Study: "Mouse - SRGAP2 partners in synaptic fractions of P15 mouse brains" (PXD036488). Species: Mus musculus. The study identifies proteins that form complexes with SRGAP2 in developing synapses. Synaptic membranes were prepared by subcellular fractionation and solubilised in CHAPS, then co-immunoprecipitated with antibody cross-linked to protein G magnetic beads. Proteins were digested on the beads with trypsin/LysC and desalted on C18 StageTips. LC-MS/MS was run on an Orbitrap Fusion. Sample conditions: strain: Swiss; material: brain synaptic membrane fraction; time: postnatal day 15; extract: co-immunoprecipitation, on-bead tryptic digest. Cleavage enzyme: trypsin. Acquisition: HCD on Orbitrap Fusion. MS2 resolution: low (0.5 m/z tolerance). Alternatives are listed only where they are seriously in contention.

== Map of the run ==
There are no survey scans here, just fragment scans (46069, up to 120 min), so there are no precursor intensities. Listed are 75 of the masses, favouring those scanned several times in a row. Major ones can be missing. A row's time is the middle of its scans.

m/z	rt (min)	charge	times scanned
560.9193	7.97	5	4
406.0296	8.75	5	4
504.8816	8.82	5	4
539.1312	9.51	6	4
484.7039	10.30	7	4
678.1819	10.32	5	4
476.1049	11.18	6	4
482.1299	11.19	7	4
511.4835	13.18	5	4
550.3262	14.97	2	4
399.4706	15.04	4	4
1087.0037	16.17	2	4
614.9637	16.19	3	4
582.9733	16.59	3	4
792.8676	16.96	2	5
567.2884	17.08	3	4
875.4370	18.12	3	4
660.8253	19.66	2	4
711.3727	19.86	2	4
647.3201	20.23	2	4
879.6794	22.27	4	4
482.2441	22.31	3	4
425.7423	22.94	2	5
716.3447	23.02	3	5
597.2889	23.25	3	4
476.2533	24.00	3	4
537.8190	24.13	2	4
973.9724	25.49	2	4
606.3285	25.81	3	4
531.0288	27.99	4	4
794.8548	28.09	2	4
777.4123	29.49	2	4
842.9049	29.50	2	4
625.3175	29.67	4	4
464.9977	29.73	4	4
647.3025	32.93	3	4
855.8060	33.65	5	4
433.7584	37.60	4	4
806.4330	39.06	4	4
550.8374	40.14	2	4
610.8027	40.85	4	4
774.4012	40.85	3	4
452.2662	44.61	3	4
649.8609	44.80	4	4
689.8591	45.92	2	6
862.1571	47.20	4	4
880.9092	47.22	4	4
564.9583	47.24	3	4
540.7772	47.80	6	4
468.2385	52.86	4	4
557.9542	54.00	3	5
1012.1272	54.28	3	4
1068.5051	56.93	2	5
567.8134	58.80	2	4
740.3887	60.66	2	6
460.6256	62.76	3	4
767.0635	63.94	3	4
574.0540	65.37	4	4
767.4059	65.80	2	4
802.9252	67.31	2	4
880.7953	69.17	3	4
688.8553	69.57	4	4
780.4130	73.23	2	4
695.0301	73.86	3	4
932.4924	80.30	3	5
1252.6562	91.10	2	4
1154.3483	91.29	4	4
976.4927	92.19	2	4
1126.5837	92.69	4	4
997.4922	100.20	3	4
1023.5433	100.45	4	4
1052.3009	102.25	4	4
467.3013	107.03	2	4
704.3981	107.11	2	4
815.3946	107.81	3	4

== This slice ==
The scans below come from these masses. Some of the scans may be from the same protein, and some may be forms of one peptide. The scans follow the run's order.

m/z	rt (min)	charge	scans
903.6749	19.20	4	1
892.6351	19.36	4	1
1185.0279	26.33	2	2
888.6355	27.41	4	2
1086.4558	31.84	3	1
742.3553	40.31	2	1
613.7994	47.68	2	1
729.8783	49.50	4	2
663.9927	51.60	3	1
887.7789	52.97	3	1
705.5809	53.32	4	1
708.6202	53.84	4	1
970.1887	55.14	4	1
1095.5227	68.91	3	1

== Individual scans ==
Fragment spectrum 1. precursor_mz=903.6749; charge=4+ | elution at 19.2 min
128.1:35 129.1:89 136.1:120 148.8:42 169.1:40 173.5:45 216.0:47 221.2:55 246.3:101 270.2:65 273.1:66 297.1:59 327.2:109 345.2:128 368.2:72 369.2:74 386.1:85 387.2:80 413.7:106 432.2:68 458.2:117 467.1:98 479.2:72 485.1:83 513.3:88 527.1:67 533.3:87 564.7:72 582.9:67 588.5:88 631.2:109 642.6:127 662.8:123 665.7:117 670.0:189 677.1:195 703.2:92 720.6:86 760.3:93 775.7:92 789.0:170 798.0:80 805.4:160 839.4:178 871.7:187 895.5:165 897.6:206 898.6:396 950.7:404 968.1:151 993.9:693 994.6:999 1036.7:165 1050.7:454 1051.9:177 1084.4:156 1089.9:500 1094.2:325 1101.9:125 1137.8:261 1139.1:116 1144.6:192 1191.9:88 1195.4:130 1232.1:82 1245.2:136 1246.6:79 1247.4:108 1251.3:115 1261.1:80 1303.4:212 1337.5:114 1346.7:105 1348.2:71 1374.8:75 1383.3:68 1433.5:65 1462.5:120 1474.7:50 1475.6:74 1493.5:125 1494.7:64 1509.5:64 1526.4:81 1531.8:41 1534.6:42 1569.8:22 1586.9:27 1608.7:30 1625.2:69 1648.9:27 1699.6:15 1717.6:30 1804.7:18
Putative IDs:
- SGTVSAGQGSSSSEDSSISSDETDVEVKSPAKPAQAK selected as M+1, 0.85
From: Treacle protein (Tcof1, O08784)
Fragment annotation: 993.9 [y_19++], 1089.9 [y_33+++], 1050.7 [y_20++], 950.7 [y_18++], 1094.2 [y_21++], 1137.8 [y_22++], 1303.4 [y_25++], 897.6 [y_9+], 677.1 [y_13++], 1195.4 [y_23++], 345.2 [b_4+], 642.6 [y_6+], 1493.5 [b_17-H2O+], 1462.5 [y_29++], 1337.5 [b_15+], 327.2 [b_4-H2O+], 1346.7 [y_26++], 246.3 [b_3+], 129.1 [y_1-H2O+], 513.3 [y_10++], 485.1 [b_6-H2O+], 1526.4 [y_30++], 432.2 [b_5+]

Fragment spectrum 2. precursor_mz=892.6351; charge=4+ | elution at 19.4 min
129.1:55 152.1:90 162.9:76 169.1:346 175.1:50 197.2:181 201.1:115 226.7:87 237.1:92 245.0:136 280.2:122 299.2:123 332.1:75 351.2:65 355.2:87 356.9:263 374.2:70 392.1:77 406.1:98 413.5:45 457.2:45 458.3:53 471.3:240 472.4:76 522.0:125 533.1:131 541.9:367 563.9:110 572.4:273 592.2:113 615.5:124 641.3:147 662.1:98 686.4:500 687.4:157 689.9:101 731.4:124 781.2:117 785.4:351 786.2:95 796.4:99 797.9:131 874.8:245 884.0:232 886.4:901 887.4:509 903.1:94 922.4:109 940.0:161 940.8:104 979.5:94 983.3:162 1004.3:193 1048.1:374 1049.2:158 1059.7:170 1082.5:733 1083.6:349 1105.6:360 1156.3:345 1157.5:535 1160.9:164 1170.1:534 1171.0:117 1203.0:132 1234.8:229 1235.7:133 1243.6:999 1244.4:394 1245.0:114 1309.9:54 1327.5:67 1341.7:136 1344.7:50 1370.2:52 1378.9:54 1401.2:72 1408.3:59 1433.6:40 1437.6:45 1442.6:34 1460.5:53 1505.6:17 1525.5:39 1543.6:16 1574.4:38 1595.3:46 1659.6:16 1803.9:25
Putative IDs:
- AERPEKDSETSSEDDSDSEDEM(ox)PVTVNTPQAR, 0.99
From: Treacle protein (Tcof1, O08784)
Fragment annotation: 1243.6 [b_22++], 886.4 [y_8+], 1082.5 [y_10+], 887.4 [y_8+ isotope], 686.4 [y_6+], 1048.1 [b_19++], 541.9 [y_10++], 1105.6 [b_20++], 785.4 [y_7+], 1083.6 [y_10+ isotope], 572.4 [y_5+ or b_10++], 471.3 [y_4+], 1004.3 [y_18++], 983.3 [b_18++], 940.0 [b_17++], 687.4 [y_6+ isotope], 1341.7 [b_24++], 522.0 [b_9++], 615.5 [y_11++], 781.2 [b_14++], 201.1 [b_2+], 786.2 [y_7+ isotope], 903.1 [y_16++], 472.4 [y_4+ isotope], 374.2 [y_3+], 175.1 [y_1+], 457.2 [b_8++], 1659.6 [b_15-NH3+], 1543.6 [b_14-H2O+]

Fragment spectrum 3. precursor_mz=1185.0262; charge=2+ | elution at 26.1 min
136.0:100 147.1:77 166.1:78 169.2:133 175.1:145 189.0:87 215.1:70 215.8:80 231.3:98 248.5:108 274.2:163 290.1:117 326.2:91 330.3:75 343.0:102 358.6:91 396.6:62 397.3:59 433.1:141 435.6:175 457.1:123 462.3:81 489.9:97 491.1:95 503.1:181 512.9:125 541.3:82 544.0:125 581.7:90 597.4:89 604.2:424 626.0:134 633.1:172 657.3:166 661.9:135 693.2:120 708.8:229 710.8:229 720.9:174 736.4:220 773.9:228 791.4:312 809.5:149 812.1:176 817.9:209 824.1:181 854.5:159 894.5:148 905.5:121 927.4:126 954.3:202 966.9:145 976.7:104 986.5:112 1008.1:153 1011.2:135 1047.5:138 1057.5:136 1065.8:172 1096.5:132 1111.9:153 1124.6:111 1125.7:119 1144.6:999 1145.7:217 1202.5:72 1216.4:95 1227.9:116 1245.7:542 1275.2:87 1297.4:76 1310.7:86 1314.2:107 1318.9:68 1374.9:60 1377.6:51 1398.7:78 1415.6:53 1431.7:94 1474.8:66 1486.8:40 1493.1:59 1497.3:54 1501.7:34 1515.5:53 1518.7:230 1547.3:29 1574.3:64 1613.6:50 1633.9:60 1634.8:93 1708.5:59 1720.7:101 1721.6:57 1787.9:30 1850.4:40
Putative IDs: not identified

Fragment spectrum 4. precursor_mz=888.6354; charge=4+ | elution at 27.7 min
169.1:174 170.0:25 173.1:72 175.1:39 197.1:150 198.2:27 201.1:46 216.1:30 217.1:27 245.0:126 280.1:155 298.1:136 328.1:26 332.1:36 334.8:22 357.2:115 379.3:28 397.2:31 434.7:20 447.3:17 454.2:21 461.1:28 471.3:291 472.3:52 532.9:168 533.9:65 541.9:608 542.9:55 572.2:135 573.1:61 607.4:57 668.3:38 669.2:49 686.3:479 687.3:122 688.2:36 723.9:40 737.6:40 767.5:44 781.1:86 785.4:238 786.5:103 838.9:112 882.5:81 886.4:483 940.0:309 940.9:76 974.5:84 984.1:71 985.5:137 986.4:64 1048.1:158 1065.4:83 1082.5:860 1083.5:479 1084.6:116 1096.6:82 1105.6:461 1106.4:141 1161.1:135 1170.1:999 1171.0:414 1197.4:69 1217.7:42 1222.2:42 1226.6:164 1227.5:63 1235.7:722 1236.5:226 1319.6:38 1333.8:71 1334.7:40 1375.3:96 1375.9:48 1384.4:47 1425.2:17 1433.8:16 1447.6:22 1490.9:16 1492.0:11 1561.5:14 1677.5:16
Relative to scan 2, this peptide measures about 16.00 Da lighter. Recurring here: scan 2's b_20++, y_1+, y_4+, y_6+, y_7+, y_8+, y_10+ and y_10++. Shifted by that mass, divided by the ion's charge: scan 2's b_22++ to 1235.7, b_24++ to 1333.8, y_11++ to 607.4.
Putative IDs:
- AERPEKDSETSSEDDSDSEDEMPVTVNTPQAR, 0.99
From: Treacle protein (Tcof1, O08784)
Fragment annotation: 1170.1 [b_21++], 1082.5 [y_10+], 1235.7 [b_22++], 541.9 [y_10++], 886.4 [y_8+], 686.3 [y_6+], 1083.5 [y_10+ isotope], 1105.6 [b_20++], 940.0 [b_17++], 471.3 [y_4+], 785.4 [y_7+], 1226.6 [b_22-H2O++], 1048.1 [b_19++], 985.5 [y_9+], 1161.1 [b_21-H2O++ or y_31+++], 572.2 [y_5+], 687.3 [y_6+ isotope], 357.2 [b_3+], 838.9 [b_15++], 786.5 [y_7+ isotope], 1375.3 [b_25-H2O++], 781.1 [b_14++], 974.5 [b_18-H2O++], 1096.6 [b_20-H2O++], 882.5 [b_16++], 173.1 [a_2+], 1333.8 [b_24++], 986.4 [y_9+ isotope], 573.1 [y_5+ isotope], 607.4 [y_11++], 472.3 [y_4+ isotope], 669.2 [y_6-NH3+], 201.1 [b_2+], 723.9 [b_13++], 175.1 [y_1+], 668.3 [y_6-H2O+]

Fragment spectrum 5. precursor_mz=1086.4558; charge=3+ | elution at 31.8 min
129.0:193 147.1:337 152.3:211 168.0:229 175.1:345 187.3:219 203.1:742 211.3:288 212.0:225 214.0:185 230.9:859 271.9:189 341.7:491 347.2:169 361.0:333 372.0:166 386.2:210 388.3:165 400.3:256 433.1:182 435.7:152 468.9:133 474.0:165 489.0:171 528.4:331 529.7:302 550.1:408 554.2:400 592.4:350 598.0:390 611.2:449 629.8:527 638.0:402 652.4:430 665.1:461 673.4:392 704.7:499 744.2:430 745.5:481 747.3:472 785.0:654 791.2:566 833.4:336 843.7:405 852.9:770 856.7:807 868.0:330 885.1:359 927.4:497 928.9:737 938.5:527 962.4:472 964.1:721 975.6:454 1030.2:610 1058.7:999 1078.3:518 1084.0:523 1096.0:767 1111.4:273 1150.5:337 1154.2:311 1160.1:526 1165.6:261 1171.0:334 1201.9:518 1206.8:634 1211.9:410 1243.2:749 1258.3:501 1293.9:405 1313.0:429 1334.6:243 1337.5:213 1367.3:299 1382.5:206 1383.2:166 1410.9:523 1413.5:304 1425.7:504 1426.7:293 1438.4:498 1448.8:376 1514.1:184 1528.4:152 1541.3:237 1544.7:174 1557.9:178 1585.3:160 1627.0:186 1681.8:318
Putative IDs:
- TEDSDSSSEESDSDTEMPSAQDAISQPARGK, 0.90
From: a variant or close relative of Treacle protein (Tcof1, O08784)
Fragment annotation: 230.9 [b_2+], 1096.0 [y_21++], 203.1 [a_2+], 938.5 [b_9+], 1201.9 [b_23++], 1425.7 [y_14+], 1258.3 [b_24++], 927.4 [y_9+], 843.7 [y_16++], 147.1 [y_1+], 528.4 [y_5+], 1154.2 [b_11+], 1413.5 [y_27++], 1426.7 [y_14+ isotope], 129.0 [y_1-H2O+], 1514.1 [y_29++], 433.1 [b_4+]

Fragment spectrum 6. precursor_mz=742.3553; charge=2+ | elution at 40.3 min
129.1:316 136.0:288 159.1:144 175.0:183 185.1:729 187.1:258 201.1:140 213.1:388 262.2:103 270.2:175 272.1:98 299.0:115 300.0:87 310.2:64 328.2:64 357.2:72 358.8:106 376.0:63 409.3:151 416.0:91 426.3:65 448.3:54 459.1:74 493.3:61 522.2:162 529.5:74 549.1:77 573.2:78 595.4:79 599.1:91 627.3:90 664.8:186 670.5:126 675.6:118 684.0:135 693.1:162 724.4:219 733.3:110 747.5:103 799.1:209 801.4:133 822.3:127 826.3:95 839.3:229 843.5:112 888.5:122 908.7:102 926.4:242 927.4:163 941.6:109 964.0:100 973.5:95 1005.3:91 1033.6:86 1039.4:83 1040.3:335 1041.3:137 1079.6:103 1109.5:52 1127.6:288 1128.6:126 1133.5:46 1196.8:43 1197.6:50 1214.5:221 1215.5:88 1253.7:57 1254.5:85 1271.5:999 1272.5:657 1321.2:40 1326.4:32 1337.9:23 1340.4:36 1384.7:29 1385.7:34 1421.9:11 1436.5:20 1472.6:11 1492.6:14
Putative IDs:
- VLGSSNSDSDLFSR, 0.99
From: Tau-tubulin kinase 2 (Ttbk2, Q3UVR3)
Fragment annotation: 1271.5 [y_12+], 185.1 [a_2+], 1272.5 [y_12+ isotope], 213.1 [b_2+], 1040.3 [y_9+], 1127.6 [y_10+], 926.4 [y_8+], 839.3 [y_7+], 1214.5 [y_11+], 724.4 [y_6+], 175.0 [y_1+], 270.2 [b_3+], 927.4 [y_8+ isotope], 693.1 [y_13++], 522.2 [y_4+], 409.3 [y_3+], 1041.3 [y_9+ isotope], 822.3 [y_7-NH3+], 1128.6 [y_10+ isotope], 733.3 [prec-H2O++], 262.2 [y_2+], 627.3 [b_7-H2O+ or y_12-H2O++], 1215.5 [y_11+ isotope], 1254.5 [y_12-NH3+], 357.2 [b_4+], 426.3 [b_5-H2O+], 1253.7 [y_12-H2O+], 1109.5 [y_10-H2O+], 1197.6 [y_11-NH3+], 1384.7 [y_13+]

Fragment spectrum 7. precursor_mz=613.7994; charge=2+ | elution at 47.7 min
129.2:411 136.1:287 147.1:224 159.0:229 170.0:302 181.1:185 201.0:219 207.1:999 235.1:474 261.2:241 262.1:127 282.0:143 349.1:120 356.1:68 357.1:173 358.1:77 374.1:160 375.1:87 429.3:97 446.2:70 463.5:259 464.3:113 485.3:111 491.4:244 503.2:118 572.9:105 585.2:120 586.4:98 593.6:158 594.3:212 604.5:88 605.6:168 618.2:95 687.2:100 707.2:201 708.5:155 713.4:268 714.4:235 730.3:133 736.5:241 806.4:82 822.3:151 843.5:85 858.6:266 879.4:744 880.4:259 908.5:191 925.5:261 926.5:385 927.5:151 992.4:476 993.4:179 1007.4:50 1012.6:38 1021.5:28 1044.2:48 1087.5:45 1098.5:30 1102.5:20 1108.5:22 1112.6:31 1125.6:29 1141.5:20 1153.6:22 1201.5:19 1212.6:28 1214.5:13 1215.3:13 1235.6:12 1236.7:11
Putative IDs:
- SFLGDLSSASDK, 0.99
From: Tau-tubulin kinase 2 (Ttbk2, Q3UVR3)
Fragment annotation: 207.1 [a_2+], 879.4 [y_9+], 992.4 [y_10+], 235.1 [b_2+], 129.2 [y_1-H2O+], 880.4 [y_9+ isotope], 147.1 [y_1+], 594.3 [y_6+], 707.2 [y_7+], 993.4 [y_10+ isotope], 822.3 [y_8+], 262.1 [y_2+], 349.1 [y_3+], 503.2 [b_5-NH3+]

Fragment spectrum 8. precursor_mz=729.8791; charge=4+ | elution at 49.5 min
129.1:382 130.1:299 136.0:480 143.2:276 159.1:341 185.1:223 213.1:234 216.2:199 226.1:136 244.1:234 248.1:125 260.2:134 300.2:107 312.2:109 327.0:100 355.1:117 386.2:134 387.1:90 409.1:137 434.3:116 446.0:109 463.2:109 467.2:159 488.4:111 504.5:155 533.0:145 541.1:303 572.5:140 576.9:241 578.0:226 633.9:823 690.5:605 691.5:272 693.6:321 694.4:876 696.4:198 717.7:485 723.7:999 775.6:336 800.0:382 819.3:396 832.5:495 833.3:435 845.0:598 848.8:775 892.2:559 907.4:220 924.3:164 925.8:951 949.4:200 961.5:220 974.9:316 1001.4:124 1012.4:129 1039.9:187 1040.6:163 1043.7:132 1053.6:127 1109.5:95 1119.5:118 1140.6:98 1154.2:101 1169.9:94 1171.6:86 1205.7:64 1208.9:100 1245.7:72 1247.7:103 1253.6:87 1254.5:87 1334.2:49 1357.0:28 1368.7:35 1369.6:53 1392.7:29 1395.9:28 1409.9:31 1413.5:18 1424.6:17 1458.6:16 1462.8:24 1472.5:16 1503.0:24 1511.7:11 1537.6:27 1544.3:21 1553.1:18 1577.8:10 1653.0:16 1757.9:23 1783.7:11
Putative IDs:
- AATEEENSHGQVNGILNAPSLGSPIRVR, 0.99
From: Tau-tubulin kinase 2 (Ttbk2, Q3UVR3)
Fragment annotation: 925.8 [y_26+++], 633.9 [y_12++], 690.5 [y_13++], 892.2 [y_25+++], 832.5 [b_8+ or y_16++], 775.6 [y_15++], 974.9 [y_19++], 143.2 [b_2+], 576.9 [y_11++], 244.1 [b_3+], 949.4 [y_27+++], 216.2 [a_3+], 226.1 [b_3-H2O+], 1001.4 [b_20-H2O++], 1253.6 [b_12+], 1537.6 [b_15+], 1424.6 [b_14+]

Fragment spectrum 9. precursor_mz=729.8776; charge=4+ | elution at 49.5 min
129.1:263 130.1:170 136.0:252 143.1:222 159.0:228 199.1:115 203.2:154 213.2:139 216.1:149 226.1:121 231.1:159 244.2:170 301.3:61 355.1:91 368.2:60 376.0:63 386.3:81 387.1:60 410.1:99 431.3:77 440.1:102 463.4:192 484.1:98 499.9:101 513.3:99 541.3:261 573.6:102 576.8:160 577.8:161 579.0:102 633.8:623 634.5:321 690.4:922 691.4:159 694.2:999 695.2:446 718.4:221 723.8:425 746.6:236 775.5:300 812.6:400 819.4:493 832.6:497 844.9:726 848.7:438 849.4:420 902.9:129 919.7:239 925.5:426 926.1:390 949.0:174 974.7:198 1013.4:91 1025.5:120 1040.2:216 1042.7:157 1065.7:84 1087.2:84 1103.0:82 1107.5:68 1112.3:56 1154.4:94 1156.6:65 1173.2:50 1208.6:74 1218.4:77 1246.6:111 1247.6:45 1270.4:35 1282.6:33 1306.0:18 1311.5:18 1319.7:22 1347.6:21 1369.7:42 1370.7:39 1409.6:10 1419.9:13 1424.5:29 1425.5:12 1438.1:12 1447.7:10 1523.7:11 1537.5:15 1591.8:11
Same precursor as scan 8 and at about the same time. Recurring here: that scan's b_3+, b_14+, y_11++, y_12++, y_13++, y_15++, y_19++ and y_26+++.
Putative IDs:
- AATEEENSHGQVNGILNAPSLGSPIRVR, 0.99
From: Tau-tubulin kinase 2 (Ttbk2, Q3UVR3)
Fragment annotation: 690.4 [y_13++], 633.8 [y_12++], 832.6 [y_16++], 848.7 [y_24+++], 925.5 [y_26+++], 775.5 [y_15++], 541.3 [y_10++], 143.1 [b_2+], 974.7 [y_19++], 244.2 [b_3+], 577.8 [b_11++], 576.8 [y_11++], 216.1 [a_3+ or y_3++], 226.1 [b_3-H2O+], 484.1 [b_5-H2O+], 1154.4 [b_11+], 355.1 [b_4-H2O+], 1208.6 [y_23++], 1424.5 [b_14+], 1425.5 [b_14+ isotope]

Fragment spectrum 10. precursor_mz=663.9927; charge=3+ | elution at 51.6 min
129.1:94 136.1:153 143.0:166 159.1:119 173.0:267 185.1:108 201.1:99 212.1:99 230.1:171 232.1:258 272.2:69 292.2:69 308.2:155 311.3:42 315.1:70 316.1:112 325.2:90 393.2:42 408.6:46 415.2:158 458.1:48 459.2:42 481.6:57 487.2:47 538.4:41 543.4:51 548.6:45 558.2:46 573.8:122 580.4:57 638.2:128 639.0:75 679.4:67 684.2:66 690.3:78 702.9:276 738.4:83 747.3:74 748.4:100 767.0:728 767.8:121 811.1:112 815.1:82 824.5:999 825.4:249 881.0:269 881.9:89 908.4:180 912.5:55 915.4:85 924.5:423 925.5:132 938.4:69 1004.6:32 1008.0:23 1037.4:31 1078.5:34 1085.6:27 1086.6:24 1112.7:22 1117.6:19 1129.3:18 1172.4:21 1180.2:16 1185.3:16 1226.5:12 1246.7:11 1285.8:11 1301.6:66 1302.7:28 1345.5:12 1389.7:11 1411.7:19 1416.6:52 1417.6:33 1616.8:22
Putative IDs:
- AASLDGAEEALWTTRADGR, 0.99
From: Long-chain-fatty-acid--CoA ligase ACSBG1 (Acsbg1, Q99PU5)
Fragment annotation: 824.5 [y_15++], 767.0 [y_14++], 924.5 [y_17++], 702.9 [y_12++], 881.0 [y_16++], 232.1 [y_2+], 908.4 [b_18++], 230.1 [b_3+], 143.0 [b_2+], 638.2 [y_11++], 573.8 [y_10++], 159.1 [immonium W], 212.1 [b_3-H2O+], 325.2 [b_4-H2O+], 915.4 [b_10+], 738.4 [y_13++], 315.1 [a_4+], 1416.6 [b_14+], 558.2 [a_7+], 538.4 [y_9++], 1417.6 [b_14+ isotope]

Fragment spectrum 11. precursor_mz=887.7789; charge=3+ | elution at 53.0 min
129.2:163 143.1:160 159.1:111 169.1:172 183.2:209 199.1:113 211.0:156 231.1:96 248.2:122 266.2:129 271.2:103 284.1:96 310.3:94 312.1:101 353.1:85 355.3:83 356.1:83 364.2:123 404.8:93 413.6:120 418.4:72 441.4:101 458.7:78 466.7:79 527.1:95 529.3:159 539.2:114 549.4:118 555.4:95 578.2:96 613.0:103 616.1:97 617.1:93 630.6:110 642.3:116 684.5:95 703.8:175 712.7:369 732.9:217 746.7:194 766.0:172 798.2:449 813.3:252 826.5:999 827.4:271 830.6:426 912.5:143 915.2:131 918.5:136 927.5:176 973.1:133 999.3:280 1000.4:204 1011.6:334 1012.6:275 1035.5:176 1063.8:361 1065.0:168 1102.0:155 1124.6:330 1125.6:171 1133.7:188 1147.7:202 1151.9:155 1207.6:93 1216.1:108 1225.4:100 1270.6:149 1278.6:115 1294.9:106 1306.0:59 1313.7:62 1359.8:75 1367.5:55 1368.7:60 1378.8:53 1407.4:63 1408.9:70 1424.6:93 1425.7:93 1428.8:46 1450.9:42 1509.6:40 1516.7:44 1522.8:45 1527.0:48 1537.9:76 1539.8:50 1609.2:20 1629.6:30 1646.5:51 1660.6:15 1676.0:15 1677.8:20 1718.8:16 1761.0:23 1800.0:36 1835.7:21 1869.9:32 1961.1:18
Relative to scan 8, the neutral mass is about 255.17 Da lighter. Recurring here: that scan's b_2+, b_14+ and b_15+.
Putative IDs:
- AATEEENSHGQVNGILNAPSLGSPIR, 0.90
From: Tau-tubulin kinase 2 (Ttbk2, Q3UVR3)
Fragment annotation: 826.5 [y_8+], 712.7 [b_14++], 1011.6 [y_10+], 1124.6 [y_11+], 1012.6 [y_10+ isotope], 827.4 [y_8+ isotope], 703.8 [b_14-H2O++], 1125.6 [y_11+ isotope], 143.1 [b_2+], 529.3 [y_5+], 918.5 [b_18++], 642.3 [y_6+], 1294.9 [y_13+], 271.2 [y_2-NH3+], 684.5 [b_13++], 1424.6 [b_14+], 1425.7 [b_14+ isotope], 355.3 [b_4-H2O+], 1537.9 [b_15+], 1408.9 [y_14+], 1367.5 [b_13+], 1835.7 [b_18+]

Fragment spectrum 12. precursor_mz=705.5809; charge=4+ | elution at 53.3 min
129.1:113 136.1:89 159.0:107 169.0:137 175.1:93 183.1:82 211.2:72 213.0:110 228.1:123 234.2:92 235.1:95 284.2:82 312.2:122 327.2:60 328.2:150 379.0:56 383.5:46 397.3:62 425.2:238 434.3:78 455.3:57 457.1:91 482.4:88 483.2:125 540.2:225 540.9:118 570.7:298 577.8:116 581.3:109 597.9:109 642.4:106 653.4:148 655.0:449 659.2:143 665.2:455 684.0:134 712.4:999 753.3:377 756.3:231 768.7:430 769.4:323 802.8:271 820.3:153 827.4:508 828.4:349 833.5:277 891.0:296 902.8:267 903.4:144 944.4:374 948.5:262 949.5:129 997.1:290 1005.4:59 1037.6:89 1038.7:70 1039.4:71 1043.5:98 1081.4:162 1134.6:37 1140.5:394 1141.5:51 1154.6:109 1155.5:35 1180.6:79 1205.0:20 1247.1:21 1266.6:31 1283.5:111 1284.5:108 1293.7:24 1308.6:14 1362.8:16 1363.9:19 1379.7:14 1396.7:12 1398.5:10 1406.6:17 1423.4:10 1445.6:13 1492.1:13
Putative IDs:
- INARWDAPDDELDNDNSSARLFER, 0.99
From: Spectrin beta chain, erythrocytic (Sptb, P15508)
Fragment annotation: 712.4 [y_12++], 827.4 [b_7+], 665.2 [y_17+++], 655.0 [y_11++], 768.7 [y_13++], 828.4 [b_7+ isotope], 891.0 [y_15++], 997.1 [y_17++], 833.5 [y_14++], 902.8 [y_23+++], 948.5 [y_16++ or y_8-NH3+], 756.3 [b_6+ or b_13++], 540.2 [y_9++], 483.2 [y_8++], 228.1 [b_2+], 577.8 [b_10++], 1283.5 [b_11+], 597.9 [y_10++], 1154.6 [b_10+], 1284.5 [b_11+ isotope], 159.0 [immonium W], 642.4 [b_11++], 175.1 [y_1+], 434.3 [y_3-NH3+], 211.2 [b_2-NH3+], 1039.4 [b_9+], 455.3 [b_4+], 379.0 [b_6++], 1155.5 [b_10+ isotope], 1266.6 [b_11-NH3+], 1308.6 [y_11+], 1396.7 [b_12+]

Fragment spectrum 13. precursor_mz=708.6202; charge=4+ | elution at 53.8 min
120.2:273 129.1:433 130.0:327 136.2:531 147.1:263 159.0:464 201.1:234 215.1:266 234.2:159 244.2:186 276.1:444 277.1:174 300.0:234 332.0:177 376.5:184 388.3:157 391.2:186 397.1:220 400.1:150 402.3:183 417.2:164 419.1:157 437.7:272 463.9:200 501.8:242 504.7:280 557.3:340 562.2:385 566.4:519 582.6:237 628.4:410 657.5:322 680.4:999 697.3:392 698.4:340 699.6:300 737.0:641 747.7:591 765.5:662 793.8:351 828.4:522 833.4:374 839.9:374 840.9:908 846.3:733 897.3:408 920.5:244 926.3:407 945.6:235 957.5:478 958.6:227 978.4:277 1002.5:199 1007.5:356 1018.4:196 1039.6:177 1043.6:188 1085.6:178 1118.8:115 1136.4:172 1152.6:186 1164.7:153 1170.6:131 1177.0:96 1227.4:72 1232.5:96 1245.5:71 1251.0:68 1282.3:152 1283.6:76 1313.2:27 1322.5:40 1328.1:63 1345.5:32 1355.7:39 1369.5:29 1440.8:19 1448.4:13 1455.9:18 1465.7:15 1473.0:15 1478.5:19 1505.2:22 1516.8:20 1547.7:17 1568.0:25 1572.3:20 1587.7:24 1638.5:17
Putative IDs:
- HSRIPVLAQEIDSTFESSSAISAKEK selected as M+1, 0.99
From: Tau-tubulin kinase 2 (Ttbk2, Q3UVR3)
Fragment annotation: 680.4 [b_12++], 765.5 [b_14-H2O++], 747.7 [y_21+++], 566.4 [b_10++], 276.1 [y_2+], 129.1 [y_1-H2O+], 562.2 [y_5+], 833.4 [y_8+], 1007.5 [y_10+], 793.8 [y_15++], 120.2 [immonium F], 437.7 [b_8++], 147.1 [y_1+], 920.5 [y_9+], 501.8 [b_9++], 1002.5 [b_9+], 402.3 [b_7++], 1136.4 [y_11+], 417.2 [y_8++], 1283.6 [y_12+], 1227.4 [b_11-NH3+], 1547.7 [b_14+]

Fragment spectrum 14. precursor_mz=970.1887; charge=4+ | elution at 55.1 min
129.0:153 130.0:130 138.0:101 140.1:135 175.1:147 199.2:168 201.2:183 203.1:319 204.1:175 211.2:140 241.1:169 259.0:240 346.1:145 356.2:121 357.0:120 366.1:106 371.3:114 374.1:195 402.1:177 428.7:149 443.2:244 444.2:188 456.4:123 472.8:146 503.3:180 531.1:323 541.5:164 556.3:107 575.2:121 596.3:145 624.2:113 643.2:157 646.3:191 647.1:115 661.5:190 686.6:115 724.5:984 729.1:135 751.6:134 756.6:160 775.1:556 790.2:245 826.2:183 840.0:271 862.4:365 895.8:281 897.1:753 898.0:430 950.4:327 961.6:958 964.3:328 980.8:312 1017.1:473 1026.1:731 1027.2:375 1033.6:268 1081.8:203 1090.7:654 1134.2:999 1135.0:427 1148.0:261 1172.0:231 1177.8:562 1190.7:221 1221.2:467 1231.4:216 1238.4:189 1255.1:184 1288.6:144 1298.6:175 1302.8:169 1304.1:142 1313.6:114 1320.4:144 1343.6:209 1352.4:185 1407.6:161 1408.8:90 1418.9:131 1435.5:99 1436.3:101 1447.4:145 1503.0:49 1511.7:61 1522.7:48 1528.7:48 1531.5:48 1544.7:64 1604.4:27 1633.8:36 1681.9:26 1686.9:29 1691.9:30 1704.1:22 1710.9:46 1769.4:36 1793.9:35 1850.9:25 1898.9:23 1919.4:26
Putative IDs:
- AMAQEDSESLEEDSSSEEEDETPAQATPLGRLPQAK selected as M+2, 0.99
From: Treacle protein (Tcof1, O08784)
Fragment annotation: 1134.2 [y_21++], 724.5 [y_14++], 961.6 [y_18++], 897.1 [y_17++], 1026.1 [y_19++], 1090.7 [y_20++], 1177.8 [y_22++], 775.1 [y_15++], 1017.1 [y_19-H2O++], 1221.2 [y_23++], 862.4 [b_8+], 531.1 [b_5+], 203.1 [b_2+], 895.8 [y_25+++], 1033.6 [b_19-H2O++], 443.2 [y_4+], 1081.8 [y_20-H2O++], 374.1 [a_4+], 646.3 [b_6+], 201.2 [y_2-NH3+], 503.3 [a_5+], 402.1 [b_4+], 1407.6 [y_26++ or a_13+], 756.6 [y_21+++], 129.0 [y_1-H2O+], 175.1 [a_2+], 346.1 [y_3+], 1320.4 [b_12+], 556.3 [y_5+], 1435.5 [b_13+], 1522.7 [b_14+]

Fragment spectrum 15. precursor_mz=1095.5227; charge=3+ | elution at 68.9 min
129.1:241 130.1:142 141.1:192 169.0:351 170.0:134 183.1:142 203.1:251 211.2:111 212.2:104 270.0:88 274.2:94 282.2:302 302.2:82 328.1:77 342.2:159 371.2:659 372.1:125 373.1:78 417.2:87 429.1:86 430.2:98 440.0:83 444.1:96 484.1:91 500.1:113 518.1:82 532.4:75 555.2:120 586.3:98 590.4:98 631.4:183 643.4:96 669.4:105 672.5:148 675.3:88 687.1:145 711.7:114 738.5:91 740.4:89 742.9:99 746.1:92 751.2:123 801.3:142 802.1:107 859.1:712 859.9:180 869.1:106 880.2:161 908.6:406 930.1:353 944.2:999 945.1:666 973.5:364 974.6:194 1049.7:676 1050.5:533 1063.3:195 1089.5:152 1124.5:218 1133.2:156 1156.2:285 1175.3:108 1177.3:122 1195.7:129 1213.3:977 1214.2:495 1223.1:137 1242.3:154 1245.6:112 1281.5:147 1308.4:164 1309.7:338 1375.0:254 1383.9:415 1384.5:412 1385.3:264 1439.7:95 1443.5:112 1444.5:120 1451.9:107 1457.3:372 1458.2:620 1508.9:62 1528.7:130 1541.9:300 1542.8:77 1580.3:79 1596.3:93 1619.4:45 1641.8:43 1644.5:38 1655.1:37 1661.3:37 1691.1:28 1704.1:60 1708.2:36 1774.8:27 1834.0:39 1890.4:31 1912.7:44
Putative IDs:
- RTENYGPRAEVVTQDVAPNPDDPEDFPALA selected as M+1, 0.85
From: Intracellular hyaluronan-binding protein 4 (Habp4, Q9JKS5)
Fragment annotation: 944.2 [b_17++], 1213.3 [b_22++], 859.1 [b_15++], 1049.7 [b_19++], 371.2 [y_4+], 1383.9 [b_25++], 908.6 [b_16++], 1457.3 [b_26++], 203.1 [y_2+], 129.1 [a_1+], 687.1 [b_12++], 801.3 [b_7-NH3+ or b_14++], 372.1 [y_4+ isotope], 1245.6 [a_11+], 274.2 [y_3+], 484.1 [b_4-NH3+], 518.1 [y_5+]

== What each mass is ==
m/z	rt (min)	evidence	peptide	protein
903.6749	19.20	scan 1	SGTVSAGQGSSSSEDSSISSDETDVEVKSPAKPAQAK selected as M+1	Tcof1
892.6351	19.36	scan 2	AERPEKDSETSSEDDSDSEDEM(ox)PVTVNTPQAR	Tcof1
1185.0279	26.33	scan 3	unknown	-
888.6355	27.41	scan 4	AERPEKDSETSSEDDSDSEDEMPVTVNTPQAR	Tcof1
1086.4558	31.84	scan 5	TEDSDSSSEESDSDTEMPSAQDAISQPARGK	a variant or close relative of Tcof1
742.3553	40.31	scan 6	VLGSSNSDSDLFSR	Ttbk2
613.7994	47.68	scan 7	SFLGDLSSASDK	Ttbk2
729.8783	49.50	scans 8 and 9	AATEEENSHGQVNGILNAPSLGSPIRVR	Ttbk2
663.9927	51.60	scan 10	AASLDGAEEALWTTRADGR	Acsbg1
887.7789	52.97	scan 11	AATEEENSHGQVNGILNAPSLGSPIR	Ttbk2
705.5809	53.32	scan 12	INARWDAPDDELDNDNSSARLFER	Sptb
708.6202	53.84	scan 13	HSRIPVLAQEIDSTFESSSAISAKEK selected as M+1	Ttbk2
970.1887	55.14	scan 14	AMAQEDSESLEEDSSSEEEDETPAQATPLGRLPQAK selected as M+2	Tcof1
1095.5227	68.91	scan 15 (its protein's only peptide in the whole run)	RTENYGPRAEVVTQDVAPNPDDPEDFPALA selected as M+1	Habp4 (rests on one peptide)

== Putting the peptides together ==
- Scans 1, 2, 4, 5 and 14: 4 peptides of Treacle protein (Tcof1, O08784) or of its close relatives.
- Scans 6, 7, 8, 9, 11 and 13: 5 peptides of Tau-tubulin kinase 2 (Ttbk2, Q3UVR3). These scans cover residues 400-427, 941-966, 989-1000 and 1096-1109 of its 1243 residues.